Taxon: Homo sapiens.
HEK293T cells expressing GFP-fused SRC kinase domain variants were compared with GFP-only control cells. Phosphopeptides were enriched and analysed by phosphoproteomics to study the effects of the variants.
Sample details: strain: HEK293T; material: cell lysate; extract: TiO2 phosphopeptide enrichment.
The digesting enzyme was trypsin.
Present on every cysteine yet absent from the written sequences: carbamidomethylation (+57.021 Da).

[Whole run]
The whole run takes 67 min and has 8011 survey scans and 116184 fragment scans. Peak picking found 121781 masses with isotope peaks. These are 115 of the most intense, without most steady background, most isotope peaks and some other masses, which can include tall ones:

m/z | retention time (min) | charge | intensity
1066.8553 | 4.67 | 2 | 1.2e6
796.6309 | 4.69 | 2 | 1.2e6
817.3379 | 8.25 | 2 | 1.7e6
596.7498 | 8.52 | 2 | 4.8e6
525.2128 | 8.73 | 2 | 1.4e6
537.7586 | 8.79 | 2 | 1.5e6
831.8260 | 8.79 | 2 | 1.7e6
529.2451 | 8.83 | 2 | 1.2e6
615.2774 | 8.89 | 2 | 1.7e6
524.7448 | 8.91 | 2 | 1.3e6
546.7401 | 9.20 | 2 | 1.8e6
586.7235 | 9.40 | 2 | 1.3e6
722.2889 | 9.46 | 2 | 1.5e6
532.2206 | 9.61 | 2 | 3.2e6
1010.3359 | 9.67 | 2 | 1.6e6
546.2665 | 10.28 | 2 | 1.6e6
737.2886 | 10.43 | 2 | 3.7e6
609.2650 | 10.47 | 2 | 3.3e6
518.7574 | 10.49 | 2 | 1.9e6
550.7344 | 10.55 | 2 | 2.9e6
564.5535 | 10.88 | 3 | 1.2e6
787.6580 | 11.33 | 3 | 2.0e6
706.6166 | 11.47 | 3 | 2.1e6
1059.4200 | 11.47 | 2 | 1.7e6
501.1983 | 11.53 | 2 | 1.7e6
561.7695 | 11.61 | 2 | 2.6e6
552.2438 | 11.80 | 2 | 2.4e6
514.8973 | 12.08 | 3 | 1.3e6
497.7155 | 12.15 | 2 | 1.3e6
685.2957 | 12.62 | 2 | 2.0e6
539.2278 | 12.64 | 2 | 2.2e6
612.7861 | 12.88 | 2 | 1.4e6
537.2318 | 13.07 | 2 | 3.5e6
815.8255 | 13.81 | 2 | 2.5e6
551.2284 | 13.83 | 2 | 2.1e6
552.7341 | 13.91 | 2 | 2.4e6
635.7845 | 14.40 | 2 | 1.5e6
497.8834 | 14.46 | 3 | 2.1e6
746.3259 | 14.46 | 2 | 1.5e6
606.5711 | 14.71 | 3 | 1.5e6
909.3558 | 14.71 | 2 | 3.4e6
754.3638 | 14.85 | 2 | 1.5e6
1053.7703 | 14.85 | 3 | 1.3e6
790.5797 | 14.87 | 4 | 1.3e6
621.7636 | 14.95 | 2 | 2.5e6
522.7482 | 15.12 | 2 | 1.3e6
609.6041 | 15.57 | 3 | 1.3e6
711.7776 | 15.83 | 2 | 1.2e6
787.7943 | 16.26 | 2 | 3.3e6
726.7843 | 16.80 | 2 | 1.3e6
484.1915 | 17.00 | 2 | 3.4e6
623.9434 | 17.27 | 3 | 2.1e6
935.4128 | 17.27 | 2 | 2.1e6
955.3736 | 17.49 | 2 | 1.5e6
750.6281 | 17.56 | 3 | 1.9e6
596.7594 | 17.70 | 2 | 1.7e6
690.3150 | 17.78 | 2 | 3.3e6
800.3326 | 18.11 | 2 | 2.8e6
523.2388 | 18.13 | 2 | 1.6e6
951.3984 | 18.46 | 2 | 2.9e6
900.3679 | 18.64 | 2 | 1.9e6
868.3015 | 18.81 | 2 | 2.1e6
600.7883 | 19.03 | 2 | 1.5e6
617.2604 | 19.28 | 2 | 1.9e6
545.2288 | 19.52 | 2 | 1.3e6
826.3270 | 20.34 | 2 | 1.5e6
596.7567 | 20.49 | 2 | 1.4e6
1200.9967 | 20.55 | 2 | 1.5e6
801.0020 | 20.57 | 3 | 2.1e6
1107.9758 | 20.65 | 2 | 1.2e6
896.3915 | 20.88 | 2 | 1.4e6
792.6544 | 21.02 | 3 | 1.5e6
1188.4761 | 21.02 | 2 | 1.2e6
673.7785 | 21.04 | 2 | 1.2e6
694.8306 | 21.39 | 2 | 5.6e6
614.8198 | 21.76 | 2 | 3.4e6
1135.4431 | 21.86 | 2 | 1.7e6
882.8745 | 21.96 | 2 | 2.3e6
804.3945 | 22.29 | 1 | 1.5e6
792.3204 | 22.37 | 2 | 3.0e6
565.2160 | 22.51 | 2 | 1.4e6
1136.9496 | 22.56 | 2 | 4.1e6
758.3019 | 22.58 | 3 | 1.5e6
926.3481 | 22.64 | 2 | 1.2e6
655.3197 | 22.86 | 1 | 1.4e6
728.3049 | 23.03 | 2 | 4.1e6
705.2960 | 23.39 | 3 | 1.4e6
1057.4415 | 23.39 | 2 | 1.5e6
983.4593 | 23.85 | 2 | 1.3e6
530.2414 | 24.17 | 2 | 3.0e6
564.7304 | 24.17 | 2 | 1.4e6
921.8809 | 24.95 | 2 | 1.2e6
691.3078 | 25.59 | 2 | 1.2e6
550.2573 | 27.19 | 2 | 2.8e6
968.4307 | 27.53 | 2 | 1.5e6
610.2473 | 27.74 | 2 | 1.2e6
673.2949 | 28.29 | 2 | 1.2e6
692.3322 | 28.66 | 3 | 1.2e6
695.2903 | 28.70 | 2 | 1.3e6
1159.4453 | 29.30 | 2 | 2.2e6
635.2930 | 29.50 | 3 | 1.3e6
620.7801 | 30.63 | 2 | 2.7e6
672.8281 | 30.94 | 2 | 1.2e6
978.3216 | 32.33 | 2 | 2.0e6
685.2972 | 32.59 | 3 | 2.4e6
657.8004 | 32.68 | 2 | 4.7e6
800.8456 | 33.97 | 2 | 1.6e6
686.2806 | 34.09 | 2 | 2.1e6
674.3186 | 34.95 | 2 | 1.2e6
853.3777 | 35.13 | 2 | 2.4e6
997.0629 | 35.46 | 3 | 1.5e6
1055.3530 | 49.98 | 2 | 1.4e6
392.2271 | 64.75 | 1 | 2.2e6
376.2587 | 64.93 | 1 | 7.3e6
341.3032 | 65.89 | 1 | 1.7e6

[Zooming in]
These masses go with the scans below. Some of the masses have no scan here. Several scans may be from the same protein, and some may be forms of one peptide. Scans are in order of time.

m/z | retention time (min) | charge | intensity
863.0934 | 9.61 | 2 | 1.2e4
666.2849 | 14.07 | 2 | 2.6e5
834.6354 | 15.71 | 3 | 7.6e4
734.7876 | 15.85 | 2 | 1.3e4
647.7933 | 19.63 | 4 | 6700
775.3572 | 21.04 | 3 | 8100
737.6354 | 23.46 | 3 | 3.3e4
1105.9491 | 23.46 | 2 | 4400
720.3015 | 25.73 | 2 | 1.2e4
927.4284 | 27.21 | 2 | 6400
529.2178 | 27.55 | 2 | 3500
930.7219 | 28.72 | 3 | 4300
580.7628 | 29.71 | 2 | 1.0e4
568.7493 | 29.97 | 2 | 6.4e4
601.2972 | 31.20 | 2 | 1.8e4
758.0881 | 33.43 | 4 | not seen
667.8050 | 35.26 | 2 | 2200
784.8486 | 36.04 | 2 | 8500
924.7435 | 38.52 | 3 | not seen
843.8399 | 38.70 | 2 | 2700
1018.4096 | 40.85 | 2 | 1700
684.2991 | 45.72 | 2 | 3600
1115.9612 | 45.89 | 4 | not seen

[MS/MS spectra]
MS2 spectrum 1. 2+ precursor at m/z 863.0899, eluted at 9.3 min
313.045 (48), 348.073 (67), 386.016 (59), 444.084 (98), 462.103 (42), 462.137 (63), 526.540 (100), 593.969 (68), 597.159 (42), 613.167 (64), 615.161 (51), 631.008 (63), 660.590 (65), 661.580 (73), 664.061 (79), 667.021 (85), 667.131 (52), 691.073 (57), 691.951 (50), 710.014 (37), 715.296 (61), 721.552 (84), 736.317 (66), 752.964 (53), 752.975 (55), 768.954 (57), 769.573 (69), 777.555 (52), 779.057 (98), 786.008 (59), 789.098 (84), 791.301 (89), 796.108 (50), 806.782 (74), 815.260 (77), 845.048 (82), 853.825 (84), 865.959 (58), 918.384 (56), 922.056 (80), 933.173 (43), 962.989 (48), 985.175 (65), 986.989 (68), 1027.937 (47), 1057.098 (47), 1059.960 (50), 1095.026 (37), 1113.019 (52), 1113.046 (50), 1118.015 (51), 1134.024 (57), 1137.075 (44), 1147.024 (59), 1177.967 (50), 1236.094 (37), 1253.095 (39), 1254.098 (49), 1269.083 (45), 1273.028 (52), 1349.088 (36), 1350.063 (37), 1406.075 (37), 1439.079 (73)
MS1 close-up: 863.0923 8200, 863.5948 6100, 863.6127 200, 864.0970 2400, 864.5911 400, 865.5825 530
Candidate peptides: no peptide assigned

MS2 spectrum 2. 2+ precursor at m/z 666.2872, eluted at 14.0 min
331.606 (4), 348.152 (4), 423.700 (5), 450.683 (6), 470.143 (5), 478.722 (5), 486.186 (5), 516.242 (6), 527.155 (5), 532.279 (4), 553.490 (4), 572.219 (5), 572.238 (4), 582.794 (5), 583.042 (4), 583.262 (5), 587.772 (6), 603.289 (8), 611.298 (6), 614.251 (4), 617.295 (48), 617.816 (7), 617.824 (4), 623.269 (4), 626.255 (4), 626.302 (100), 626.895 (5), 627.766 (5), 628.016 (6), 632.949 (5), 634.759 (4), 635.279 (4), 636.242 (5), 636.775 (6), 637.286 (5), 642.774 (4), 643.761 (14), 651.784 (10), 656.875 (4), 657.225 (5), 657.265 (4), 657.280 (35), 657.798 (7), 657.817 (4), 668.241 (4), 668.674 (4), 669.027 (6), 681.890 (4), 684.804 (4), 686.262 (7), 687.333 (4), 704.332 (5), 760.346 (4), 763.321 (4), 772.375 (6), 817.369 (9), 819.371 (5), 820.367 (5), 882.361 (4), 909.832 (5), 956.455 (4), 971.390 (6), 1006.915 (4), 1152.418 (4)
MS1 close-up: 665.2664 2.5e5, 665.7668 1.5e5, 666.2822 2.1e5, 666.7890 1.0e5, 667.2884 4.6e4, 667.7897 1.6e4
Candidate peptides:
* S[Phospho]SSRSTEASPSR (confidence 15%)
* SS[Phospho]SRSTEASPSR (confidence 5%)
* SSS[Phospho]RSTEASPSR (confidence 5%)
Same sequence; the site is what is uncertain.
From: Voltage-dependent calcium channel gamma-4 subunit (CACNG4, Q9UBN1), if the peptide is right
Interpreted peaks, taking the likeliest candidate: 582.794 is y11^2+, 617.295 is parent-98^2+, 657.280 is parent-18^2+, 668.241 is b6-18, 686.262 is b6, 817.369 is y8-17

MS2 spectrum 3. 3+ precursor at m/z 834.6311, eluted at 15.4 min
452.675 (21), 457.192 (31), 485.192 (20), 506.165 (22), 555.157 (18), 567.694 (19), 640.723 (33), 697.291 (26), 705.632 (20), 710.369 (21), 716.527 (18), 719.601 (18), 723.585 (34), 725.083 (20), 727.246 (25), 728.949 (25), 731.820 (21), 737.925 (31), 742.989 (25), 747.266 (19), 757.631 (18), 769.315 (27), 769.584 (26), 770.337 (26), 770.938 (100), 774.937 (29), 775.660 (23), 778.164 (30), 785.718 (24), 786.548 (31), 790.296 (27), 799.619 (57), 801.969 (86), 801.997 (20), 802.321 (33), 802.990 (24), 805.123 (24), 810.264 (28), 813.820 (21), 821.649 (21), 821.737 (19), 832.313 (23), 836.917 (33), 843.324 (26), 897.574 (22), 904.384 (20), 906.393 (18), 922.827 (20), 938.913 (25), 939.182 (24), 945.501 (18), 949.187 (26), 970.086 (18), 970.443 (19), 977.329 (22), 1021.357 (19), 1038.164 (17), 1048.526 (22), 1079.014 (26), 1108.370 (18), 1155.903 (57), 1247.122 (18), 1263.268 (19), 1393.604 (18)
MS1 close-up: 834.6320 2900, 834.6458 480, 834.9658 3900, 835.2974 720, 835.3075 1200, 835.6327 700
Candidate peptides: unknown

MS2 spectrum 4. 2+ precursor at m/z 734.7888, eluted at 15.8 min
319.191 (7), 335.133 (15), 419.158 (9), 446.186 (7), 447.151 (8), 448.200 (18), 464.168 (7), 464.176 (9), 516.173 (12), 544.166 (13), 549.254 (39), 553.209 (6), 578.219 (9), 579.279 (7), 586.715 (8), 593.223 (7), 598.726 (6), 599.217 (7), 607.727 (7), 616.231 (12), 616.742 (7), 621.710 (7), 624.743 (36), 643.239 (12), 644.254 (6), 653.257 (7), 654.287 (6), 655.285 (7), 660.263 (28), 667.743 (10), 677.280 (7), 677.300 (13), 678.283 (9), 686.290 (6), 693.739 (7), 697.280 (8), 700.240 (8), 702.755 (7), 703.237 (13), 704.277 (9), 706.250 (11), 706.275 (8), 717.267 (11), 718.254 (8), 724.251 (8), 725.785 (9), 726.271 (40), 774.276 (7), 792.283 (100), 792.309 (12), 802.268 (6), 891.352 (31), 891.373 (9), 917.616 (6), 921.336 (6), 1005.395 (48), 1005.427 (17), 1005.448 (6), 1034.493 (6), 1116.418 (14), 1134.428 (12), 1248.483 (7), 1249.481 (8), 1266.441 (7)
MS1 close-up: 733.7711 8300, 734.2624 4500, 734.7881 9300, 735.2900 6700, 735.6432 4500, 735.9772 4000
Candidate peptides:
* GYNENVY[Phospho]TEDGK (confidence 99%)
From: Mediator of RNA polymerase II transcription subunit 27 (MED27, Q6P2C8)
Interpreted peaks: 335.133 is b3, 446.186 is y7^2+, 447.151 is b4-17, 448.200 is y4, 464.176 is b4, 549.254 is y5, 578.219 is b5, 616.231 is y10-17^2+, 624.743 is y10^2+, 660.263 is b6-17, 677.280 is b6, 697.280 is y11-18^2+, 706.275 is y11^2+, 725.785 is parent-18^2+, 726.271 is parent-17^2+, 774.276 is y6-18, 792.283 is y6, 891.352 is y7, 1005.395 is y8, 1116.418 is y9-18, 1134.428 is y9, 1248.483 is y10, 1249.481 is y10 iso1

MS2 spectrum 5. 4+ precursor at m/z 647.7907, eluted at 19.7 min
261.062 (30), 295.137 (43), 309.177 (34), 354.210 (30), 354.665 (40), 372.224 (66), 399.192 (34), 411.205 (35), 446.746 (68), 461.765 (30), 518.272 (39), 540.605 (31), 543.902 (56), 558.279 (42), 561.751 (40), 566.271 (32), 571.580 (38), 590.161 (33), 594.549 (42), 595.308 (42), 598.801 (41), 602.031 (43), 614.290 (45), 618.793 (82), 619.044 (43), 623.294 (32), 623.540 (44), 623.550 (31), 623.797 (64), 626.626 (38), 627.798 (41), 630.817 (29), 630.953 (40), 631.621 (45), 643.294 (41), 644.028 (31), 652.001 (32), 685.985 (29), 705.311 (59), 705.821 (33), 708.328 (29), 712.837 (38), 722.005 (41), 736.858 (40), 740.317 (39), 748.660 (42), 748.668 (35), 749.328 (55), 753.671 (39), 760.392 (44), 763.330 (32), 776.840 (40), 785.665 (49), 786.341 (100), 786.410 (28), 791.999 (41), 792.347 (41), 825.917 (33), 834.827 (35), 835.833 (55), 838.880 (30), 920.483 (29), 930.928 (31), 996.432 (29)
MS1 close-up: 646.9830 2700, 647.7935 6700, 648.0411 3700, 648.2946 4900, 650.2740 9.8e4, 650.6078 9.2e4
Candidate peptides:
* SKEPHELVGSS[Phospho]PHREAS[Phospho]PMPGAK (confidence 40%)
* SKEPHELVGS[Phospho]SPHREAS[Phospho]PMPGAK (confidence 10%)
* SKEPHELVGS[Phospho]S[Phospho]PHREASPMPGAK (confidence 10%)
Same sequence; the site is what is uncertain.
From: GON-4-like protein (GON4L, Q3T8J9), if the peptide is right
Interpreted peaks, taking the likeliest candidate: 354.210 is y4-18, 354.665 is b6^2+, 372.224 is y4, 411.205 is b7^2+, 623.294 is parent-98^4+, 623.540 is parent-98^4+ iso1, 623.550 is parent-98^4+ iso1, 623.797 is parent-98^4+ iso2, 643.294 is parent-18^4+, 708.328 is b6, 748.660 is y20^3+, 834.827 is y15^2+, 920.483 is b8, 996.432 is y18-18^2+

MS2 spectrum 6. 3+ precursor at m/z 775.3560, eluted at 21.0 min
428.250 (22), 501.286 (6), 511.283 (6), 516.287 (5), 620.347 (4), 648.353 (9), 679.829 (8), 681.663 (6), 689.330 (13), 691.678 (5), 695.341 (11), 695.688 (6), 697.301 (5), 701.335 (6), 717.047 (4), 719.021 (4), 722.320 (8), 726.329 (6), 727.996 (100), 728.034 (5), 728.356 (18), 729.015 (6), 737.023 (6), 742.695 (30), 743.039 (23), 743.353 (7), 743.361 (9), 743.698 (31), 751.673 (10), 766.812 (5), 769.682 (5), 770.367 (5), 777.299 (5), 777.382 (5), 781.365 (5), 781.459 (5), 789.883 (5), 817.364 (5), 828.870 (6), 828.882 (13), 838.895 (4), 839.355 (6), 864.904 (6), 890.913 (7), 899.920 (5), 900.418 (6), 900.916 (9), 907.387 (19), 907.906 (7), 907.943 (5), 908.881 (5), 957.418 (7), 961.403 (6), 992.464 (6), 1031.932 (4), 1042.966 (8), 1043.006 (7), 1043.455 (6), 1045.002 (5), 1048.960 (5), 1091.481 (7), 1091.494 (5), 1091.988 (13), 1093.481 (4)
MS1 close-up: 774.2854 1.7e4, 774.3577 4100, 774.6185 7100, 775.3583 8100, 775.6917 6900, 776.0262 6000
Candidate peptides:
* AAPTAVHPVRDY[Phospho]AAQTS[Phospho]PSPK (confidence 75%)
* AAPTAVHPVRDY[Phospho]AAQT[Phospho]SPSPK (confidence 5%)
Same sequence; the site is what is uncertain.
From: ATP synthase F(1) complex subunit beta, mitochondrial (ATP5F1B, P06576)
Interpreted peaks, taking the likeliest candidate: 428.250 is y4, 511.283 is b6, 648.353 is b7, 679.829 is b12^2+, 727.996 is y19^3+, 742.695 is parent-98^3+, 751.673 is y20^3+, 769.682 is parent-17^3+, 789.883 is y14-98^2+, 899.920 is b17-98^2+, 900.418 is b17-98^2+ iso1, 900.916 is b17-98^2+ iso2, 907.387 is y15^2+, 907.943 is y16-98^2+, 1031.932 is b19-18^2+, 1042.966 is y18^2+, 1091.494 is y19^2+

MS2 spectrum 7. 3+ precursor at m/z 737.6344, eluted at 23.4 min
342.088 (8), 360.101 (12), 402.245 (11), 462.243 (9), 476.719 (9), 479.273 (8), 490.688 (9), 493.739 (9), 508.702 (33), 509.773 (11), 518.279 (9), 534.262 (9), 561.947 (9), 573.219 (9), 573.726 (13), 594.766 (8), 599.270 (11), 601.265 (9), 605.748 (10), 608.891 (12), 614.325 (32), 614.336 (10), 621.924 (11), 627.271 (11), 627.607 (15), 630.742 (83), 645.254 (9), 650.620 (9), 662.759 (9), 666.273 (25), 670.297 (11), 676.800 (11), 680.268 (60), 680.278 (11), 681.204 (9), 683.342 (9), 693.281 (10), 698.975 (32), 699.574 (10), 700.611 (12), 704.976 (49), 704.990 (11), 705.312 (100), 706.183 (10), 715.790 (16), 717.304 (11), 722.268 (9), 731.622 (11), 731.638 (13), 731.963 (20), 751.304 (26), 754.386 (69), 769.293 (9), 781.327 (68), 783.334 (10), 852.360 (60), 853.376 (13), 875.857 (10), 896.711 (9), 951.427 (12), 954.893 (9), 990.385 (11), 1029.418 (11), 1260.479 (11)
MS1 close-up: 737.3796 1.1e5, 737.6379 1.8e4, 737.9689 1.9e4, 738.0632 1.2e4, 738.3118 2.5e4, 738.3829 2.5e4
Candidate peptides:
* HFKDEDEDEDVAS[Phospho]PDGLGR (confidence 90%)
From: Zinc finger and BTB domain-containing protein 7A (ZBTB7A, O95365)
Interpreted peaks: 360.101 is DED internal, 402.245 is y4, 508.702 is b8^2+, 573.219 is b9^2+, 614.325 is y6, 630.742 is b10^2+, 680.268 is b11^2+, 683.342 is y7-98, 704.976 is parent-98^3+, 705.312 is parent-98^3+ iso1, 715.790 is b12^2+, 731.638 is parent-18^3+, 731.963 is parent-17^3+, 754.386 is y8-98, 769.293 is y14-17^2+, 781.327 is y7, 852.360 is y8, 951.427 is y9, 954.893 is y17-18^2+, 990.385 is b17^2+, 1260.479 is b10

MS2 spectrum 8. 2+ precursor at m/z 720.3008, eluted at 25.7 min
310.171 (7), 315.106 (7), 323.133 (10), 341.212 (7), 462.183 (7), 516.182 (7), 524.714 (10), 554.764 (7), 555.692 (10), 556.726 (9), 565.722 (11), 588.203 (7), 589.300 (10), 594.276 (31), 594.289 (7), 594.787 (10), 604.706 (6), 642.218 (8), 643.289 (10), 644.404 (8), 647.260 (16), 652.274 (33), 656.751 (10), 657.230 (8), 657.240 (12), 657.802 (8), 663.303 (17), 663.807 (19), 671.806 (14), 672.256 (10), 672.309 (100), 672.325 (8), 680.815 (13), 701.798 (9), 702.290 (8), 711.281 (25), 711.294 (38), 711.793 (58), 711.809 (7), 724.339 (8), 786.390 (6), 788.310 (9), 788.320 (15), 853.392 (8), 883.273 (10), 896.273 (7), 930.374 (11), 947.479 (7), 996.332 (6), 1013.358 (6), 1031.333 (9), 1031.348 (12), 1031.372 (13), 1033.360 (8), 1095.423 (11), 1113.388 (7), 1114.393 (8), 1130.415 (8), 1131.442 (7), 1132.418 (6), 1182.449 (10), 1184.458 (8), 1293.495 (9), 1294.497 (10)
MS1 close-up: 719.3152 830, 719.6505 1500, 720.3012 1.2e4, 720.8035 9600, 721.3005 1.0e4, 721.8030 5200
Candidate peptides:
* KESY[Phospho]SIY[Phospho]VYK (confidence 99%)
From: Histone H2B type 3-B (H2BC26, Q8N257) (or a close relative)
Interpreted peaks: 310.171 is y2, 516.182 is b7^2+, 565.722 is b8^2+, 588.203 is b4, 652.274 is y4, 657.230 is b5-18, 711.294 is parent-18^2+, 711.793 is parent-17^2+, 788.320 is b6, 1013.358 is b7-18, 1031.348 is b7, 1095.423 is y7, 1113.388 is b8-17, 1114.393 is b8-17 iso1, 1130.415 is b8, 1182.449 is y8, 1293.495 is b9, 1294.497 is b9 iso1

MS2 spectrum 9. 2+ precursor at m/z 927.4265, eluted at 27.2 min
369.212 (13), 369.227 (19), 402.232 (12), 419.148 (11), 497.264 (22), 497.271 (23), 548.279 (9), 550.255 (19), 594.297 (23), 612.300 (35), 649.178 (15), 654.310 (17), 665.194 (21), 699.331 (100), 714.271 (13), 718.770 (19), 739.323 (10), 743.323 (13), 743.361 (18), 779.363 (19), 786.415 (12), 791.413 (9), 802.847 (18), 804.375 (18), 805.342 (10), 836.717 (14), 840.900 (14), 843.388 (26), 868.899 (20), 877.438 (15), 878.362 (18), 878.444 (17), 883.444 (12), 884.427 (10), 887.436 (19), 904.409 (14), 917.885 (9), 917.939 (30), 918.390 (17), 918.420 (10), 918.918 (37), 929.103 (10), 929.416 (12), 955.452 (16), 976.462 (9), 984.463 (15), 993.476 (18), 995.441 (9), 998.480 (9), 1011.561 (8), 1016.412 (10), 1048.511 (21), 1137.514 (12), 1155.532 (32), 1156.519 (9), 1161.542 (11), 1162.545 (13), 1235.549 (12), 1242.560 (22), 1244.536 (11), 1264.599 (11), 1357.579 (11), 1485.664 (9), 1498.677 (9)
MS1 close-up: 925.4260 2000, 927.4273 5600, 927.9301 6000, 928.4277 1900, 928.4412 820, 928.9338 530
Candidate peptides:
* SPLAQDSPSQGSPALY[Phospho]R (confidence 80%)
* SPLAQDSPSQGS[Phospho]PALYR (confidence 5%)
Same sequence; the site is what is uncertain.
From: Cell division cycle-associated protein 2 (CDCA2, Q69YH5)
Interpreted peaks, taking the likeliest candidate: 369.212 is b4, 497.271 is b5, 594.297 is b6-18, 612.300 is b6, 699.331 is b7, 743.323 is y13^2+, 779.363 is b8-17, 843.388 is y7, 878.444 is parent-98^2+, 918.420 is parent-18^2+, 918.918 is parent-17^2+, 993.476 is b10-18, 1137.514 is b12-18, 1155.532 is b12, 1235.549 is b13-17, 1242.560 is y11, 1357.579 is y12

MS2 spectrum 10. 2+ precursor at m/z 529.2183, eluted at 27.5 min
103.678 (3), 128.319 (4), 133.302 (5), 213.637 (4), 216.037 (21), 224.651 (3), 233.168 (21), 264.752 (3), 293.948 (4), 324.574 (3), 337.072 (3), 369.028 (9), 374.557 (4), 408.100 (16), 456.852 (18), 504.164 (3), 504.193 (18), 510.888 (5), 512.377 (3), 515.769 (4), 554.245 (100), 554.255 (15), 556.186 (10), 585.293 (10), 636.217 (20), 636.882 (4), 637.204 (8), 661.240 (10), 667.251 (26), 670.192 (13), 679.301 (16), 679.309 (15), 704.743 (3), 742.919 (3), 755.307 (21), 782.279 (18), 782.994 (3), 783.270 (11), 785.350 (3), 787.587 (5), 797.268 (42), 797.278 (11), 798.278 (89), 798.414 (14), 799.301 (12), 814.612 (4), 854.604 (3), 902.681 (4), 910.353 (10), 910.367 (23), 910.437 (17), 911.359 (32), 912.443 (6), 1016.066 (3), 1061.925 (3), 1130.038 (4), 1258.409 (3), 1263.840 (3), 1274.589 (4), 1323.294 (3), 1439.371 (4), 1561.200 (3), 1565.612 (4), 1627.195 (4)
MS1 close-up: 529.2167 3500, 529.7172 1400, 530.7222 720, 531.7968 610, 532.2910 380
Candidate peptides:
* FLY[Phospho]YDEK (confidence 98%)
From: Hypoxia-inducible factor 1-alpha inhibitor (HIF1AN, Q9NWT6)
Interpreted peaks: 233.168 is a2, 504.193 is b3, 554.245 is y4, 667.251 is b4, 782.279 is b5, 797.278 is y5, 910.353 is y6

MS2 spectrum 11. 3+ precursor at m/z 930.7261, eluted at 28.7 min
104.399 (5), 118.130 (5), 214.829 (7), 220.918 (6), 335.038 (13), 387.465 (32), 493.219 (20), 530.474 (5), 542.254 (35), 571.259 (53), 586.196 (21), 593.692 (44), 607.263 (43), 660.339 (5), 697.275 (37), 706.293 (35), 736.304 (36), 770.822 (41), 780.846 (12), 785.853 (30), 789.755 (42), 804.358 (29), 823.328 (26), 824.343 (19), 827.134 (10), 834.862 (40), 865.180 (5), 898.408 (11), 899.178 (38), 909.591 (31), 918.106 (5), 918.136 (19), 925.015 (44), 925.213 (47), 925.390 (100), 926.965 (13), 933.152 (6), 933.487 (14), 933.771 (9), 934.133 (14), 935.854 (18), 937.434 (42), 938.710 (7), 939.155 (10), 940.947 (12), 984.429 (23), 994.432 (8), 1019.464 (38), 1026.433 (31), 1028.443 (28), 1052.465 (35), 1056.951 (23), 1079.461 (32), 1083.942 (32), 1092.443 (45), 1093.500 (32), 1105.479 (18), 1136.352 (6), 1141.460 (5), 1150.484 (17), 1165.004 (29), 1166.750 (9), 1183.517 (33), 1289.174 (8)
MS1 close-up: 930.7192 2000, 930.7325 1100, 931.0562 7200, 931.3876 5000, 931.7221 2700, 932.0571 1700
Candidate peptides:
* VEHS[Phospho]PGPPLADAECQEGLSENSACR (confidence 90%)
From: GON-4-like protein (GON4L, Q3T8J9)
Interpreted peaks: 493.219 is y4, 607.263 is y5, 697.275 is y12-17^2+, 736.304 is y6, 770.822 is b14^2+, 785.853 is b15-98^2+, 823.328 is y7, 984.429 is b18^2+, 994.432 is b9, 1052.465 is y19^2+, 1083.942 is b20-17^2+, 1092.443 is b20^2+, 1105.479 is y10-17

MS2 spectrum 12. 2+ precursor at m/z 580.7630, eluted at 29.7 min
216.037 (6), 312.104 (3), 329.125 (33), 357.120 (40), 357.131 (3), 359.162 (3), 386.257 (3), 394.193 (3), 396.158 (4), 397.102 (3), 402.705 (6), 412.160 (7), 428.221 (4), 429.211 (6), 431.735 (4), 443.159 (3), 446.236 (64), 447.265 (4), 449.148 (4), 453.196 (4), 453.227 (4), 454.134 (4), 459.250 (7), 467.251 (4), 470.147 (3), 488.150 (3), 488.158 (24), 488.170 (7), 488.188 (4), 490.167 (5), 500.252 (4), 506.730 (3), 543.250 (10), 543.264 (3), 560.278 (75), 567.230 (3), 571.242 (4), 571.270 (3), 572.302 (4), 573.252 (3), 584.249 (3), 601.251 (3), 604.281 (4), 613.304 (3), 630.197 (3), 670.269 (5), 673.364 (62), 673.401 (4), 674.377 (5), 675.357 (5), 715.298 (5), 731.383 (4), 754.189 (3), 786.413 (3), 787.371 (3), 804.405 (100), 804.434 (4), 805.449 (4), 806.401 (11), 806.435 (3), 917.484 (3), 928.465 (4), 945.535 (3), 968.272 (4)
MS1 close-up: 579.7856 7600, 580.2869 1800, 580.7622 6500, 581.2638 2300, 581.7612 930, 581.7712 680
Candidate peptides:
* Y[Phospho]IMLNPSSR (confidence 99%)
From: DNA topoisomerase 1 (TOP1, P11387)
Interpreted peaks: 329.125 is a2, 357.120 is b2, 394.193 is y7-17^2+, 402.705 is y7^2+, 428.221 is y4-18, 429.211 is y4-17, 446.236 is y4, 459.250 is y8^2+, 470.147 is b3-18, 488.158 is b3, 543.250 is y5-17, 560.278 is y5, 573.252 is a4, 601.251 is b4, 673.364 is y6, 715.298 is b5, 787.371 is y7-17, 804.405 is y7, 917.484 is y8

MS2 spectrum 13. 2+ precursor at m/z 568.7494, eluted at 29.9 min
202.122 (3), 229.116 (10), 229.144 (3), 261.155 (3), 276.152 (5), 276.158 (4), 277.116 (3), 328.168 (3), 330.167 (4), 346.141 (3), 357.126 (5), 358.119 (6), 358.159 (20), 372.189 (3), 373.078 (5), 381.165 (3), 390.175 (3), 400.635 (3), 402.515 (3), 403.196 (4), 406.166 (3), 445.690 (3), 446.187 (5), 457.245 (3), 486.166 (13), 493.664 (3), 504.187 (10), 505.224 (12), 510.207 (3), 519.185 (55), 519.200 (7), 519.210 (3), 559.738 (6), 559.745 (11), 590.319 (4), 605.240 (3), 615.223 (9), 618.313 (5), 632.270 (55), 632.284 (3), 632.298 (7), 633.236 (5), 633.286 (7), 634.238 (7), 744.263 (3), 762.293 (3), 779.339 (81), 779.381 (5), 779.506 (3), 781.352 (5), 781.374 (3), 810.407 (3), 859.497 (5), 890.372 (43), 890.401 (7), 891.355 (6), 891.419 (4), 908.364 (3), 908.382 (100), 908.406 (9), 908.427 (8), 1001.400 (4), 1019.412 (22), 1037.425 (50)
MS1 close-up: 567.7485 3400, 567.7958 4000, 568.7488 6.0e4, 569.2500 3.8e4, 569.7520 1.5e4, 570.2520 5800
Candidate peptides:
* VEEFLY[Phospho]EK (confidence 99%)
From: Endophilin-B2 (SH3GLB2, Q9NR46)
Interpreted peaks: 229.116 is b2, 276.158 is y2, 330.167 is a3, 358.159 is b3, 373.078 is Y[Phospho]E internal, 381.165 is y5-18^2+, 390.175 is y5^2+, 445.690 is y6-18^2+, 446.187 is y6-17^2+, 486.166 is LY[Phospho]E internal, 504.187 is FLY[Phospho] internal, 505.224 is b4, 510.207 is y7-18^2+, 519.185 is y3, 519.210 is y7^2+, 559.745 is parent-18^2+, 590.319 is a5, 618.313 is b5, 632.270 is y4, 633.236 is EFLY[Phospho] internal, 779.339 is y5, 890.372 is y6-18, 891.355 is y6-17, 908.382 is y6, 1019.412 is y7-18, 1037.425 is y7

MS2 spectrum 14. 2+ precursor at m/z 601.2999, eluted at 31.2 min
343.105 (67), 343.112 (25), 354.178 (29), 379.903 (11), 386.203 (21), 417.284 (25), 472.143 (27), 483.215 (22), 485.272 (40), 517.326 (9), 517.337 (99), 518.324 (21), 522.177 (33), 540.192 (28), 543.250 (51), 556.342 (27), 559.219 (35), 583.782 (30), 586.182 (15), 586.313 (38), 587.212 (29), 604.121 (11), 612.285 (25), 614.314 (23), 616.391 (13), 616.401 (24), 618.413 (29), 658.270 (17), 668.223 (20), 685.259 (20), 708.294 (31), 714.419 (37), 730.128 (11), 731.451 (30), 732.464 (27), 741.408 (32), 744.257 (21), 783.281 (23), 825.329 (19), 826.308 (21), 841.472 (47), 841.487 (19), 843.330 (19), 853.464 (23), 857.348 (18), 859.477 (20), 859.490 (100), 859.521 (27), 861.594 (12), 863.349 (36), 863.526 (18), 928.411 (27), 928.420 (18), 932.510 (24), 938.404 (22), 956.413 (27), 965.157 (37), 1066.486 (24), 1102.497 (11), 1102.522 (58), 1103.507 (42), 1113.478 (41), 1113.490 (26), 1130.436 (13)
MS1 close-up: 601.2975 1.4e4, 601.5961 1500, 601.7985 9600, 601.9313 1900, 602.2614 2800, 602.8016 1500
Candidate peptides:
* VY[Phospho]ENVTGLVK (confidence 99%)
From: Focal adhesion kinase 1 (PTK2, Q05397)
Interpreted peaks: 343.105 is b2, 472.143 is b3, 517.337 is y5, 543.250 is y9-17^2+, 586.182 is b4, 616.401 is y6, 668.223 is b5-17, 685.259 is b5, 825.329 is b7-18, 826.308 is b7-17, 841.472 is y8-18, 843.330 is b7, 859.490 is y8, 928.420 is a8, 938.404 is b8-18, 956.413 is b8, 1102.522 is y9

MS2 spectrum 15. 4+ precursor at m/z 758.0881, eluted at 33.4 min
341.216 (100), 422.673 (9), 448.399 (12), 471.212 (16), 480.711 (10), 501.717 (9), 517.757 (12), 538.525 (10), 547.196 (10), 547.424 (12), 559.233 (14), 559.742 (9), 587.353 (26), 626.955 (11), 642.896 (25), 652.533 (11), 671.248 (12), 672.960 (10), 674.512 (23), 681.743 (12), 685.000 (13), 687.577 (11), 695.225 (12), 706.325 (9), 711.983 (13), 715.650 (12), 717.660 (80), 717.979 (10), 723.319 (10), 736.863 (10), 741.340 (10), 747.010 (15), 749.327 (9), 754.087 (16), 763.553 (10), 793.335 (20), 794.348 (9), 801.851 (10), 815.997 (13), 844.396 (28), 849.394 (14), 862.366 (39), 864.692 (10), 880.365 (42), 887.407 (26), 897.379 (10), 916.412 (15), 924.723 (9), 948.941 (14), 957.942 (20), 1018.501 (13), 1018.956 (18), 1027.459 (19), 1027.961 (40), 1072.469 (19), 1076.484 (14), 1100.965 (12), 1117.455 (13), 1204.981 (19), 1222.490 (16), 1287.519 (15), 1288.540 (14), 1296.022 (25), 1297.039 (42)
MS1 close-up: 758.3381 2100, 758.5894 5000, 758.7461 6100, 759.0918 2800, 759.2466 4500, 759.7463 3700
Candidate peptides:
* EKENGFSSPPQIKDEPEDDGY[Phospho]FVPPK (confidence 90%)
From: DNA topoisomerase 1 (TOP1, P11387)
Interpreted peaks: 341.216 is y3, 501.717 is y8^2+, 547.196 is GY[Phospho]FV internal, 559.233 is y9^2+, 587.353 is y5, 717.660 is y18^3+, 862.366 is b8-17, 887.407 is y7, 924.723 is y24^3+, 1018.956 is y17-17^2+, 1027.459 is y17^2+, 1027.961 is y17^2+ iso1, 1117.455 is y9

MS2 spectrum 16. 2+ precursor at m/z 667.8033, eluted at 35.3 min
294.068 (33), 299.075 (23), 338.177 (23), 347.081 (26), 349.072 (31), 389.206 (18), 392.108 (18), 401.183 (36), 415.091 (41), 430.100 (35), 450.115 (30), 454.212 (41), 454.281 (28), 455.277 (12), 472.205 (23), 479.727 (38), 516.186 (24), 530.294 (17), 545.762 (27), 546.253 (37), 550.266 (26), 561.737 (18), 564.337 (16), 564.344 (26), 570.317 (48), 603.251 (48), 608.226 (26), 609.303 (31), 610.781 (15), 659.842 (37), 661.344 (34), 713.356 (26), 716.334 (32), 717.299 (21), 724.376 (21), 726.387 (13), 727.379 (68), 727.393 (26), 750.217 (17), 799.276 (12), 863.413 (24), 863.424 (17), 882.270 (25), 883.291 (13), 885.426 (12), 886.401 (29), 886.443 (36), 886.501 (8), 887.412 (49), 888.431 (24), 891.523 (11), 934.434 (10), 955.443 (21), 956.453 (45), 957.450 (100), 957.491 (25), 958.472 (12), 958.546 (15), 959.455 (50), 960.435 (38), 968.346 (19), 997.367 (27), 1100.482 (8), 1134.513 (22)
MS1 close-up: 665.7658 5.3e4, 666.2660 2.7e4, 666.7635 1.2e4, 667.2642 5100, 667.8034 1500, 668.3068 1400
Candidate peptides:
* EAEAAFLNVY[Phospho]K (confidence 90%)
From: Homeobox protein cut-like 1 (CUX1, P39880)
Interpreted peaks: 472.205 is b5, 603.251 is y4, 716.334 is y5, 863.413 is y6, 934.434 is y7, 1134.513 is y9

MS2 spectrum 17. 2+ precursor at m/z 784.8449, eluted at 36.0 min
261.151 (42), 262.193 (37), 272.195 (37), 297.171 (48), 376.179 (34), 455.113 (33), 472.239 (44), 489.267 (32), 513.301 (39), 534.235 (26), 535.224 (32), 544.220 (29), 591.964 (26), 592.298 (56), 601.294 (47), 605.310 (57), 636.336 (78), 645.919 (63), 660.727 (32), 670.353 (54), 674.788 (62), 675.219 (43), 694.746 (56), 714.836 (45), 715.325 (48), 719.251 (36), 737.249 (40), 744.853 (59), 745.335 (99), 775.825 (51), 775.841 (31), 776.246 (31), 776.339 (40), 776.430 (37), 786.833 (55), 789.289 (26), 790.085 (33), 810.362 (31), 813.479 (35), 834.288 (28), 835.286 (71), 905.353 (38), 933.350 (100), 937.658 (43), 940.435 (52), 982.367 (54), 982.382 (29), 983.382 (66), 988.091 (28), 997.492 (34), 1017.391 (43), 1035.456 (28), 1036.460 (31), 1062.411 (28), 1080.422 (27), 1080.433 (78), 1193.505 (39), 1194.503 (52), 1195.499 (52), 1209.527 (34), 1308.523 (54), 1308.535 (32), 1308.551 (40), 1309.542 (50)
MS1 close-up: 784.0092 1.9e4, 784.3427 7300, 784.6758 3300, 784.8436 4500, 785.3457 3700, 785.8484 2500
Candidate peptides:
* DRFDGY[Phospho]VFLDNK (confidence 99%)
From: Regulator of nonsense transcripts 3B (UPF3B, Q9BZI7)
Interpreted peaks: 376.179 is y3, 472.239 is y4-17, 489.267 is y4, 534.235 is b4, 636.336 is y5, 775.841 is parent-18^2+, 776.339 is parent-17^2+, 834.288 is b6, 905.353 is a7, 933.350 is b7, 1035.456 is y8, 1036.460 is y8 iso1, 1062.411 is b8-18, 1080.422 is b8, 1193.505 is b9, 1194.503 is b9 iso1, 1195.499 is b9 iso2, 1308.535 is b10, 1309.542 is b10 iso1

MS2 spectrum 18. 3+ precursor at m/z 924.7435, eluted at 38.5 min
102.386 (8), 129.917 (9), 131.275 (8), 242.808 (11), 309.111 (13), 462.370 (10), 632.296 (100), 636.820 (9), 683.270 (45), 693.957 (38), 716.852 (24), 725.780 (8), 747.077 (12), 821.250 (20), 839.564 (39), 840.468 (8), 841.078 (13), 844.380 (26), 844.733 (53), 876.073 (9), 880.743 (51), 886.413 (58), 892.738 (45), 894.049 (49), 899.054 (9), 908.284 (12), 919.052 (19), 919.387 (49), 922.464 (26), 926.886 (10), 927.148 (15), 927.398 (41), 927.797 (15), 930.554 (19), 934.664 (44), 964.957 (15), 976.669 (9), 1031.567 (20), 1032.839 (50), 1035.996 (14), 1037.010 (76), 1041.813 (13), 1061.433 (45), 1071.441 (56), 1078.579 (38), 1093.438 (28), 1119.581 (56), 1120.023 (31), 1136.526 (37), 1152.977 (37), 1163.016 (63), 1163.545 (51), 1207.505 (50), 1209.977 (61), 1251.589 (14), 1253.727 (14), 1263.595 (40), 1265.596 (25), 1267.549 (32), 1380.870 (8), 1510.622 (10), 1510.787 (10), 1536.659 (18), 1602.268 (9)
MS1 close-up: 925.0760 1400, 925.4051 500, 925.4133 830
Candidate peptides:
* ENGFSS[Phospho]PPQIKDEPEDDGYFVPPK (confidence 45%)
* ENGFS[Phospho]SPPQIKDEPEDDGYFVPPK (confidence 15%)
Same sequence; the site is what is uncertain.
From: DNA topoisomerase 1 (TOP1, P11387), if the peptide is right
Interpreted peaks, taking the likeliest candidate: 632.296 is y11^2+, 919.052 is parent-17^3+, 919.387 is parent-17^3+ iso1, 922.464 is y8, 1035.996 is y18^2+, 1093.438 is b19^2+, 1163.016 is y20^2+, 1207.505 is b21-18^2+, 1263.595 is y11

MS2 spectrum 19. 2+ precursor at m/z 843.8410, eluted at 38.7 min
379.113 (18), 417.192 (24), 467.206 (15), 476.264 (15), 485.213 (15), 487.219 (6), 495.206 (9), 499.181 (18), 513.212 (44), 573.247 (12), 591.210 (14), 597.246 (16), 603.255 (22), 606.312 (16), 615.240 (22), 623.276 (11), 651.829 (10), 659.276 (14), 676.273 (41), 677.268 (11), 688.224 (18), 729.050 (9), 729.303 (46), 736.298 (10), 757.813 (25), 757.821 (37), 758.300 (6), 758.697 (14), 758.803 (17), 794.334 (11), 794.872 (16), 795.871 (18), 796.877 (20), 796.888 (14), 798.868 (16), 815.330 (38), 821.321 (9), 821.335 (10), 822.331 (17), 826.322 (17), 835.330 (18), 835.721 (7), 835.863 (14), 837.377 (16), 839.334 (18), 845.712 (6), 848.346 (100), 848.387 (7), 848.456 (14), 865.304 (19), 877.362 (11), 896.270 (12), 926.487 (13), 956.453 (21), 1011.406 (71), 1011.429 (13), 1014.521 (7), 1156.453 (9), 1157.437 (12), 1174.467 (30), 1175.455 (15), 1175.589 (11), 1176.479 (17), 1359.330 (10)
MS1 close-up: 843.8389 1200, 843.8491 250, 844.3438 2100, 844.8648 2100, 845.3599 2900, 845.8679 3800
Candidate peptides:
* GDGPWYYY[Phospho]ETIDK (confidence 99%)
From: NADH dehydrogenase [ubiquinone] 1 beta subcomplex subunit 5, mitochondrial (NDUFB5, O43674)
Interpreted peaks: 476.264 is y4, 485.213 is a5, 495.206 is b5-18, 513.212 is b5, 676.273 is b6, 729.303 is y10^2+, 757.813 is y11^2+, 815.330 is y12^2+, 821.321 is b7-18, 835.330 is parent-17^2+, 839.334 is b7, 848.346 is y6, 1011.406 is y7, 1156.453 is y8-18, 1157.437 is y8-17, 1174.467 is y8

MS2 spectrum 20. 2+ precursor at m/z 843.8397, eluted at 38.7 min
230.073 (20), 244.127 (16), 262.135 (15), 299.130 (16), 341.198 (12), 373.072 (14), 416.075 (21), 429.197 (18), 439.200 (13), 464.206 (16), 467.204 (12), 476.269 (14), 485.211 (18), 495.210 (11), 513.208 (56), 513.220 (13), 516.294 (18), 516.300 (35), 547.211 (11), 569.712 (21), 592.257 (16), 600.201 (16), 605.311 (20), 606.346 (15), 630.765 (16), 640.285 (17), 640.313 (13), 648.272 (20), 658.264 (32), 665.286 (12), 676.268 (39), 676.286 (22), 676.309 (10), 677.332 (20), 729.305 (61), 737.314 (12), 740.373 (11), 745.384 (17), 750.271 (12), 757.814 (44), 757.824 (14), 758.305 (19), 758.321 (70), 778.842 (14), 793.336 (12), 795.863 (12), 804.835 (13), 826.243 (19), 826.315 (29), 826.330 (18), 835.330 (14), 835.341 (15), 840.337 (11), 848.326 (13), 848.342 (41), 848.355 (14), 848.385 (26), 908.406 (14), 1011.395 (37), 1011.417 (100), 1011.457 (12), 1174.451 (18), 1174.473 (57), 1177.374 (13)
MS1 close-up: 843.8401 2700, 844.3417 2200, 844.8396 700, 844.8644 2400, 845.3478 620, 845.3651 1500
The same precursor as scan 19 and at about the same time. Recurring here: scan 19's b5, b6, y4, y6, y7, y8, y10^2+ and y11^2+.
Candidate peptides:
* GDGPWYYY[Phospho]ETIDK (confidence 99%)
From: NADH dehydrogenase [ubiquinone] 1 beta subcomplex subunit 5, mitochondrial (NDUFB5, O43674)
Interpreted peaks: 230.073 is b3, 244.127 is y2-18, 262.135 is y2, 476.269 is y4, 485.211 is a5, 513.208 is b5, 605.311 is y5, 648.272 is a6, 658.264 is b6-18, 676.268 is b6, 729.305 is y10^2+, 757.814 is y11^2+, 758.321 is y11^2+ iso1, 835.330 is parent-17^2+, 848.342 is y6, 1011.417 is y7, 1174.473 is y8

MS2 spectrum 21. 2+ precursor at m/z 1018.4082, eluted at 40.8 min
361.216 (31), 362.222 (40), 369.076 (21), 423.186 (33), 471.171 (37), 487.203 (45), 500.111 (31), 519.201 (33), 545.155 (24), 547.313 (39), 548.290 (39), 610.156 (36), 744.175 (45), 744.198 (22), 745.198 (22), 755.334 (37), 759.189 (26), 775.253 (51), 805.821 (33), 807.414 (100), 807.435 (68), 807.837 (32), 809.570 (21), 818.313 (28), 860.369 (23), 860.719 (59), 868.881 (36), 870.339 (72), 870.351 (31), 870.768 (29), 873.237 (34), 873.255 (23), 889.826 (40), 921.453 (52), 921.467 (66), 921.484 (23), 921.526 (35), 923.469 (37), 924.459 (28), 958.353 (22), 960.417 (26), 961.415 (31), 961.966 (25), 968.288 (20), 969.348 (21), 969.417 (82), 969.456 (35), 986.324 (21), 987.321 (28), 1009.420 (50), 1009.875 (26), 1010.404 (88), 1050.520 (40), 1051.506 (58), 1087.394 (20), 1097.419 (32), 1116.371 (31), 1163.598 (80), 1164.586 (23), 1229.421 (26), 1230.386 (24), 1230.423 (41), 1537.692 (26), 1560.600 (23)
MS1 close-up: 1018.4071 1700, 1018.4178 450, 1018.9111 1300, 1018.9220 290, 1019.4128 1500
Candidate peptides:
* NSS[Phospho]MDEEIENPYWSVR (confidence 75%)
* NS[Phospho]SMDEEIENPYWSVR (confidence 20%)
Same sequence; the site is what is uncertain.
From: Dixin (DIXDC1, Q155Q3)
Interpreted peaks, taking the likeliest candidate: 361.216 is y3, 369.076 is b3, 487.203 is DEEI internal, 547.313 is y4, 744.198 is b6, 775.253 is b7-98, 807.414 is y6, 868.881 is y14-98^2+, 873.237 is b7, 921.453 is y7, 968.288 is b8-18, 969.417 is parent-98^2+, 986.324 is b8, 1009.420 is parent-18^2+, 1050.520 is y8, 1163.598 is y9, 1229.421 is b10

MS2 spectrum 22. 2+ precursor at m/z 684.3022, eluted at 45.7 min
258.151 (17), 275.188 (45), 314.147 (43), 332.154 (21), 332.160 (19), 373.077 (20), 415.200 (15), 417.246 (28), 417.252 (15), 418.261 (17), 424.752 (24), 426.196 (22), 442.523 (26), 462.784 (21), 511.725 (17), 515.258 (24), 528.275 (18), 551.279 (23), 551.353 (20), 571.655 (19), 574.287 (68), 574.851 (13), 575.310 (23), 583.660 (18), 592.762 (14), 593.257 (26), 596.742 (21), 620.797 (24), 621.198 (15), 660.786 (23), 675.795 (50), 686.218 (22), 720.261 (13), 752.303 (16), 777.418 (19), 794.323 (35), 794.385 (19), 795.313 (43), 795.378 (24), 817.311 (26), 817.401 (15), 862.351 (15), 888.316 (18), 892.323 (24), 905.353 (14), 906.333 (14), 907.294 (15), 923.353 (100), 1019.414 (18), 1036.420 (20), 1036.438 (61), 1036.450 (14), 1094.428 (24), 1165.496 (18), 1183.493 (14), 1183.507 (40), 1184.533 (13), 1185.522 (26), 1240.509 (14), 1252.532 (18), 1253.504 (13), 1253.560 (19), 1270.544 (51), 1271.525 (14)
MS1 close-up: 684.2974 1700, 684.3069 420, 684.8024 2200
Candidate peptides:
* PSFLEY[Phospho]FEQK (confidence 99%)
From: Serine/threonine-protein kinase 4 (STK4, Q13043)
Interpreted peaks: 314.147 is b3-18, 332.160 is b3, 551.279 is y4, 574.287 is b5, 675.795 is parent-17^2+, 794.323 is y5, 817.311 is b6, 905.353 is y6-18, 906.333 is y6-17, 923.353 is y6, 1019.414 is y7-17, 1036.438 is y7, 1165.496 is y8-18, 1183.507 is y8, 1252.532 is y9-18, 1253.504 is y9-17, 1270.544 is y9

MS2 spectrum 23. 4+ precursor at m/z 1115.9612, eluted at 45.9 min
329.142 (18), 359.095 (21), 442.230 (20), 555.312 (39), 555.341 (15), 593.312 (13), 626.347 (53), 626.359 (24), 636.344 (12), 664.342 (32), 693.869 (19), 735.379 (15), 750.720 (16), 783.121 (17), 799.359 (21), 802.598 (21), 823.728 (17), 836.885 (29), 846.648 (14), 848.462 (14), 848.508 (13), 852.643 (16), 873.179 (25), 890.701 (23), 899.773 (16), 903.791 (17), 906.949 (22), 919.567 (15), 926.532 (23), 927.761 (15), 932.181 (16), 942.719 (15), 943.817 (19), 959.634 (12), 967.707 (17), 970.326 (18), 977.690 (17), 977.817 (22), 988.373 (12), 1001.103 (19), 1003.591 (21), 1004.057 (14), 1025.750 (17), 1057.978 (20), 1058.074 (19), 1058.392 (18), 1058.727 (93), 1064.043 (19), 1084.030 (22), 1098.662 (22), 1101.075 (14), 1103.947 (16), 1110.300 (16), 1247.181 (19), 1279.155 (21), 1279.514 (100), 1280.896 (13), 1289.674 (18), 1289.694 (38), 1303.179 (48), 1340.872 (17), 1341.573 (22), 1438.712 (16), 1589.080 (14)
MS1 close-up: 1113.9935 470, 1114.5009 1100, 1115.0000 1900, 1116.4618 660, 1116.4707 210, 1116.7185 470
Candidate peptides:
* [Acetyl]-SAAGLLAPAPAQAGAPPAPEY[Phospho]Y[Phospho]PEEDEELESAEDDERSCR (confidence 60%)
From: Sin3 histone deacetylase corepressor complex component SDS3 (SUDS3, Q9H7L9), if the peptide is right
Interpreted peaks: 329.142 is b4, 442.230 is b5, 555.312 is b6, 626.347 is b7, 1058.074 is y25^3+, 1279.155 is y33^3+, 1289.694 is b15

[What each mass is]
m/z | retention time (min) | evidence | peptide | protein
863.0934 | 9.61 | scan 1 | unlabelled | -
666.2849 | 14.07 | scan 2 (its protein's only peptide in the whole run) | S[Phospho]SSRSTEASPSR (only a guess) | CACNG4, if the peptide is right (rests on one peptide)
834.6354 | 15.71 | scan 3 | unlabelled | -
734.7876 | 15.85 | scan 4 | GYNENVY[Phospho]TEDGK | MED27
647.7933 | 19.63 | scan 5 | SKEPHELVGSS[Phospho]PHREAS[Phospho]PMPGAK (only a guess) | GON4L, if the peptide is right
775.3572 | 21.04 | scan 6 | AAPTAVHPVRDY[Phospho]AAQTS[Phospho]PSPK (site uncertain) | ATP5F1B
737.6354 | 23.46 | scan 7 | HFKDEDEDEDVAS[Phospho]PDGLGR | ZBTB7A
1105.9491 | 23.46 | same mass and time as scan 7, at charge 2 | HFKDEDEDEDVAS[Phospho]PDGLGR | ZBTB7A
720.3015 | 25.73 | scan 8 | KESY[Phospho]SIY[Phospho]VYK | H2BC26 (or a close relative)
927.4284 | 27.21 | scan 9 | SPLAQDSPSQGSPALY[Phospho]R (site uncertain) | CDCA2
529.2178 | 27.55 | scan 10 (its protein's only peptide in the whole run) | FLY[Phospho]YDEK | HIF1AN (rests on one peptide)
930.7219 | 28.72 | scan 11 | VEHS[Phospho]PGPPLADAECQEGLSENSACR | GON4L
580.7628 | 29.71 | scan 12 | Y[Phospho]IMLNPSSR | TOP1
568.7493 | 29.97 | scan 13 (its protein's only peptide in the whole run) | VEEFLY[Phospho]EK | SH3GLB2 (rests on one peptide)
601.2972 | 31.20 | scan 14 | VY[Phospho]ENVTGLVK | PTK2
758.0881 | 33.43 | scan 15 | EKENGFSSPPQIKDEPEDDGY[Phospho]FVPPK | TOP1
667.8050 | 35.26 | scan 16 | EAEAAFLNVY[Phospho]K | CUX1
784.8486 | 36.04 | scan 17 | DRFDGY[Phospho]VFLDNK | UPF3B
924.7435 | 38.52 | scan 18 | ENGFSS[Phospho]PPQIKDEPEDDGYFVPPK (only a guess) | TOP1, if the peptide is right
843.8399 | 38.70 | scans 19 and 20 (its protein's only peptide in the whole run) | GDGPWYYY[Phospho]ETIDK | NDUFB5 (rests on one peptide)
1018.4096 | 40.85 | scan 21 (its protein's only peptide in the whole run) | NSS[Phospho]MDEEIENPYWSVR (site uncertain) | DIXDC1 (rests on one peptide)
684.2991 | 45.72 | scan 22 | PSFLEY[Phospho]FEQK | STK4
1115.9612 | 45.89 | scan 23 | [Acetyl]-SAAGLLAPAPAQAGAPPAPEY[Phospho]Y[Phospho]PEEDEELESAEDDERSCR (uncertain) | SUDS3, if the peptide is right

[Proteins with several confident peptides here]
- Scans 12 and 15: 2 peptides of DNA topoisomerase 1 (TOP1, P11387). These scans cover residues 105-130 and 426-434 of its 765 residues. Scan 18 may belong here too.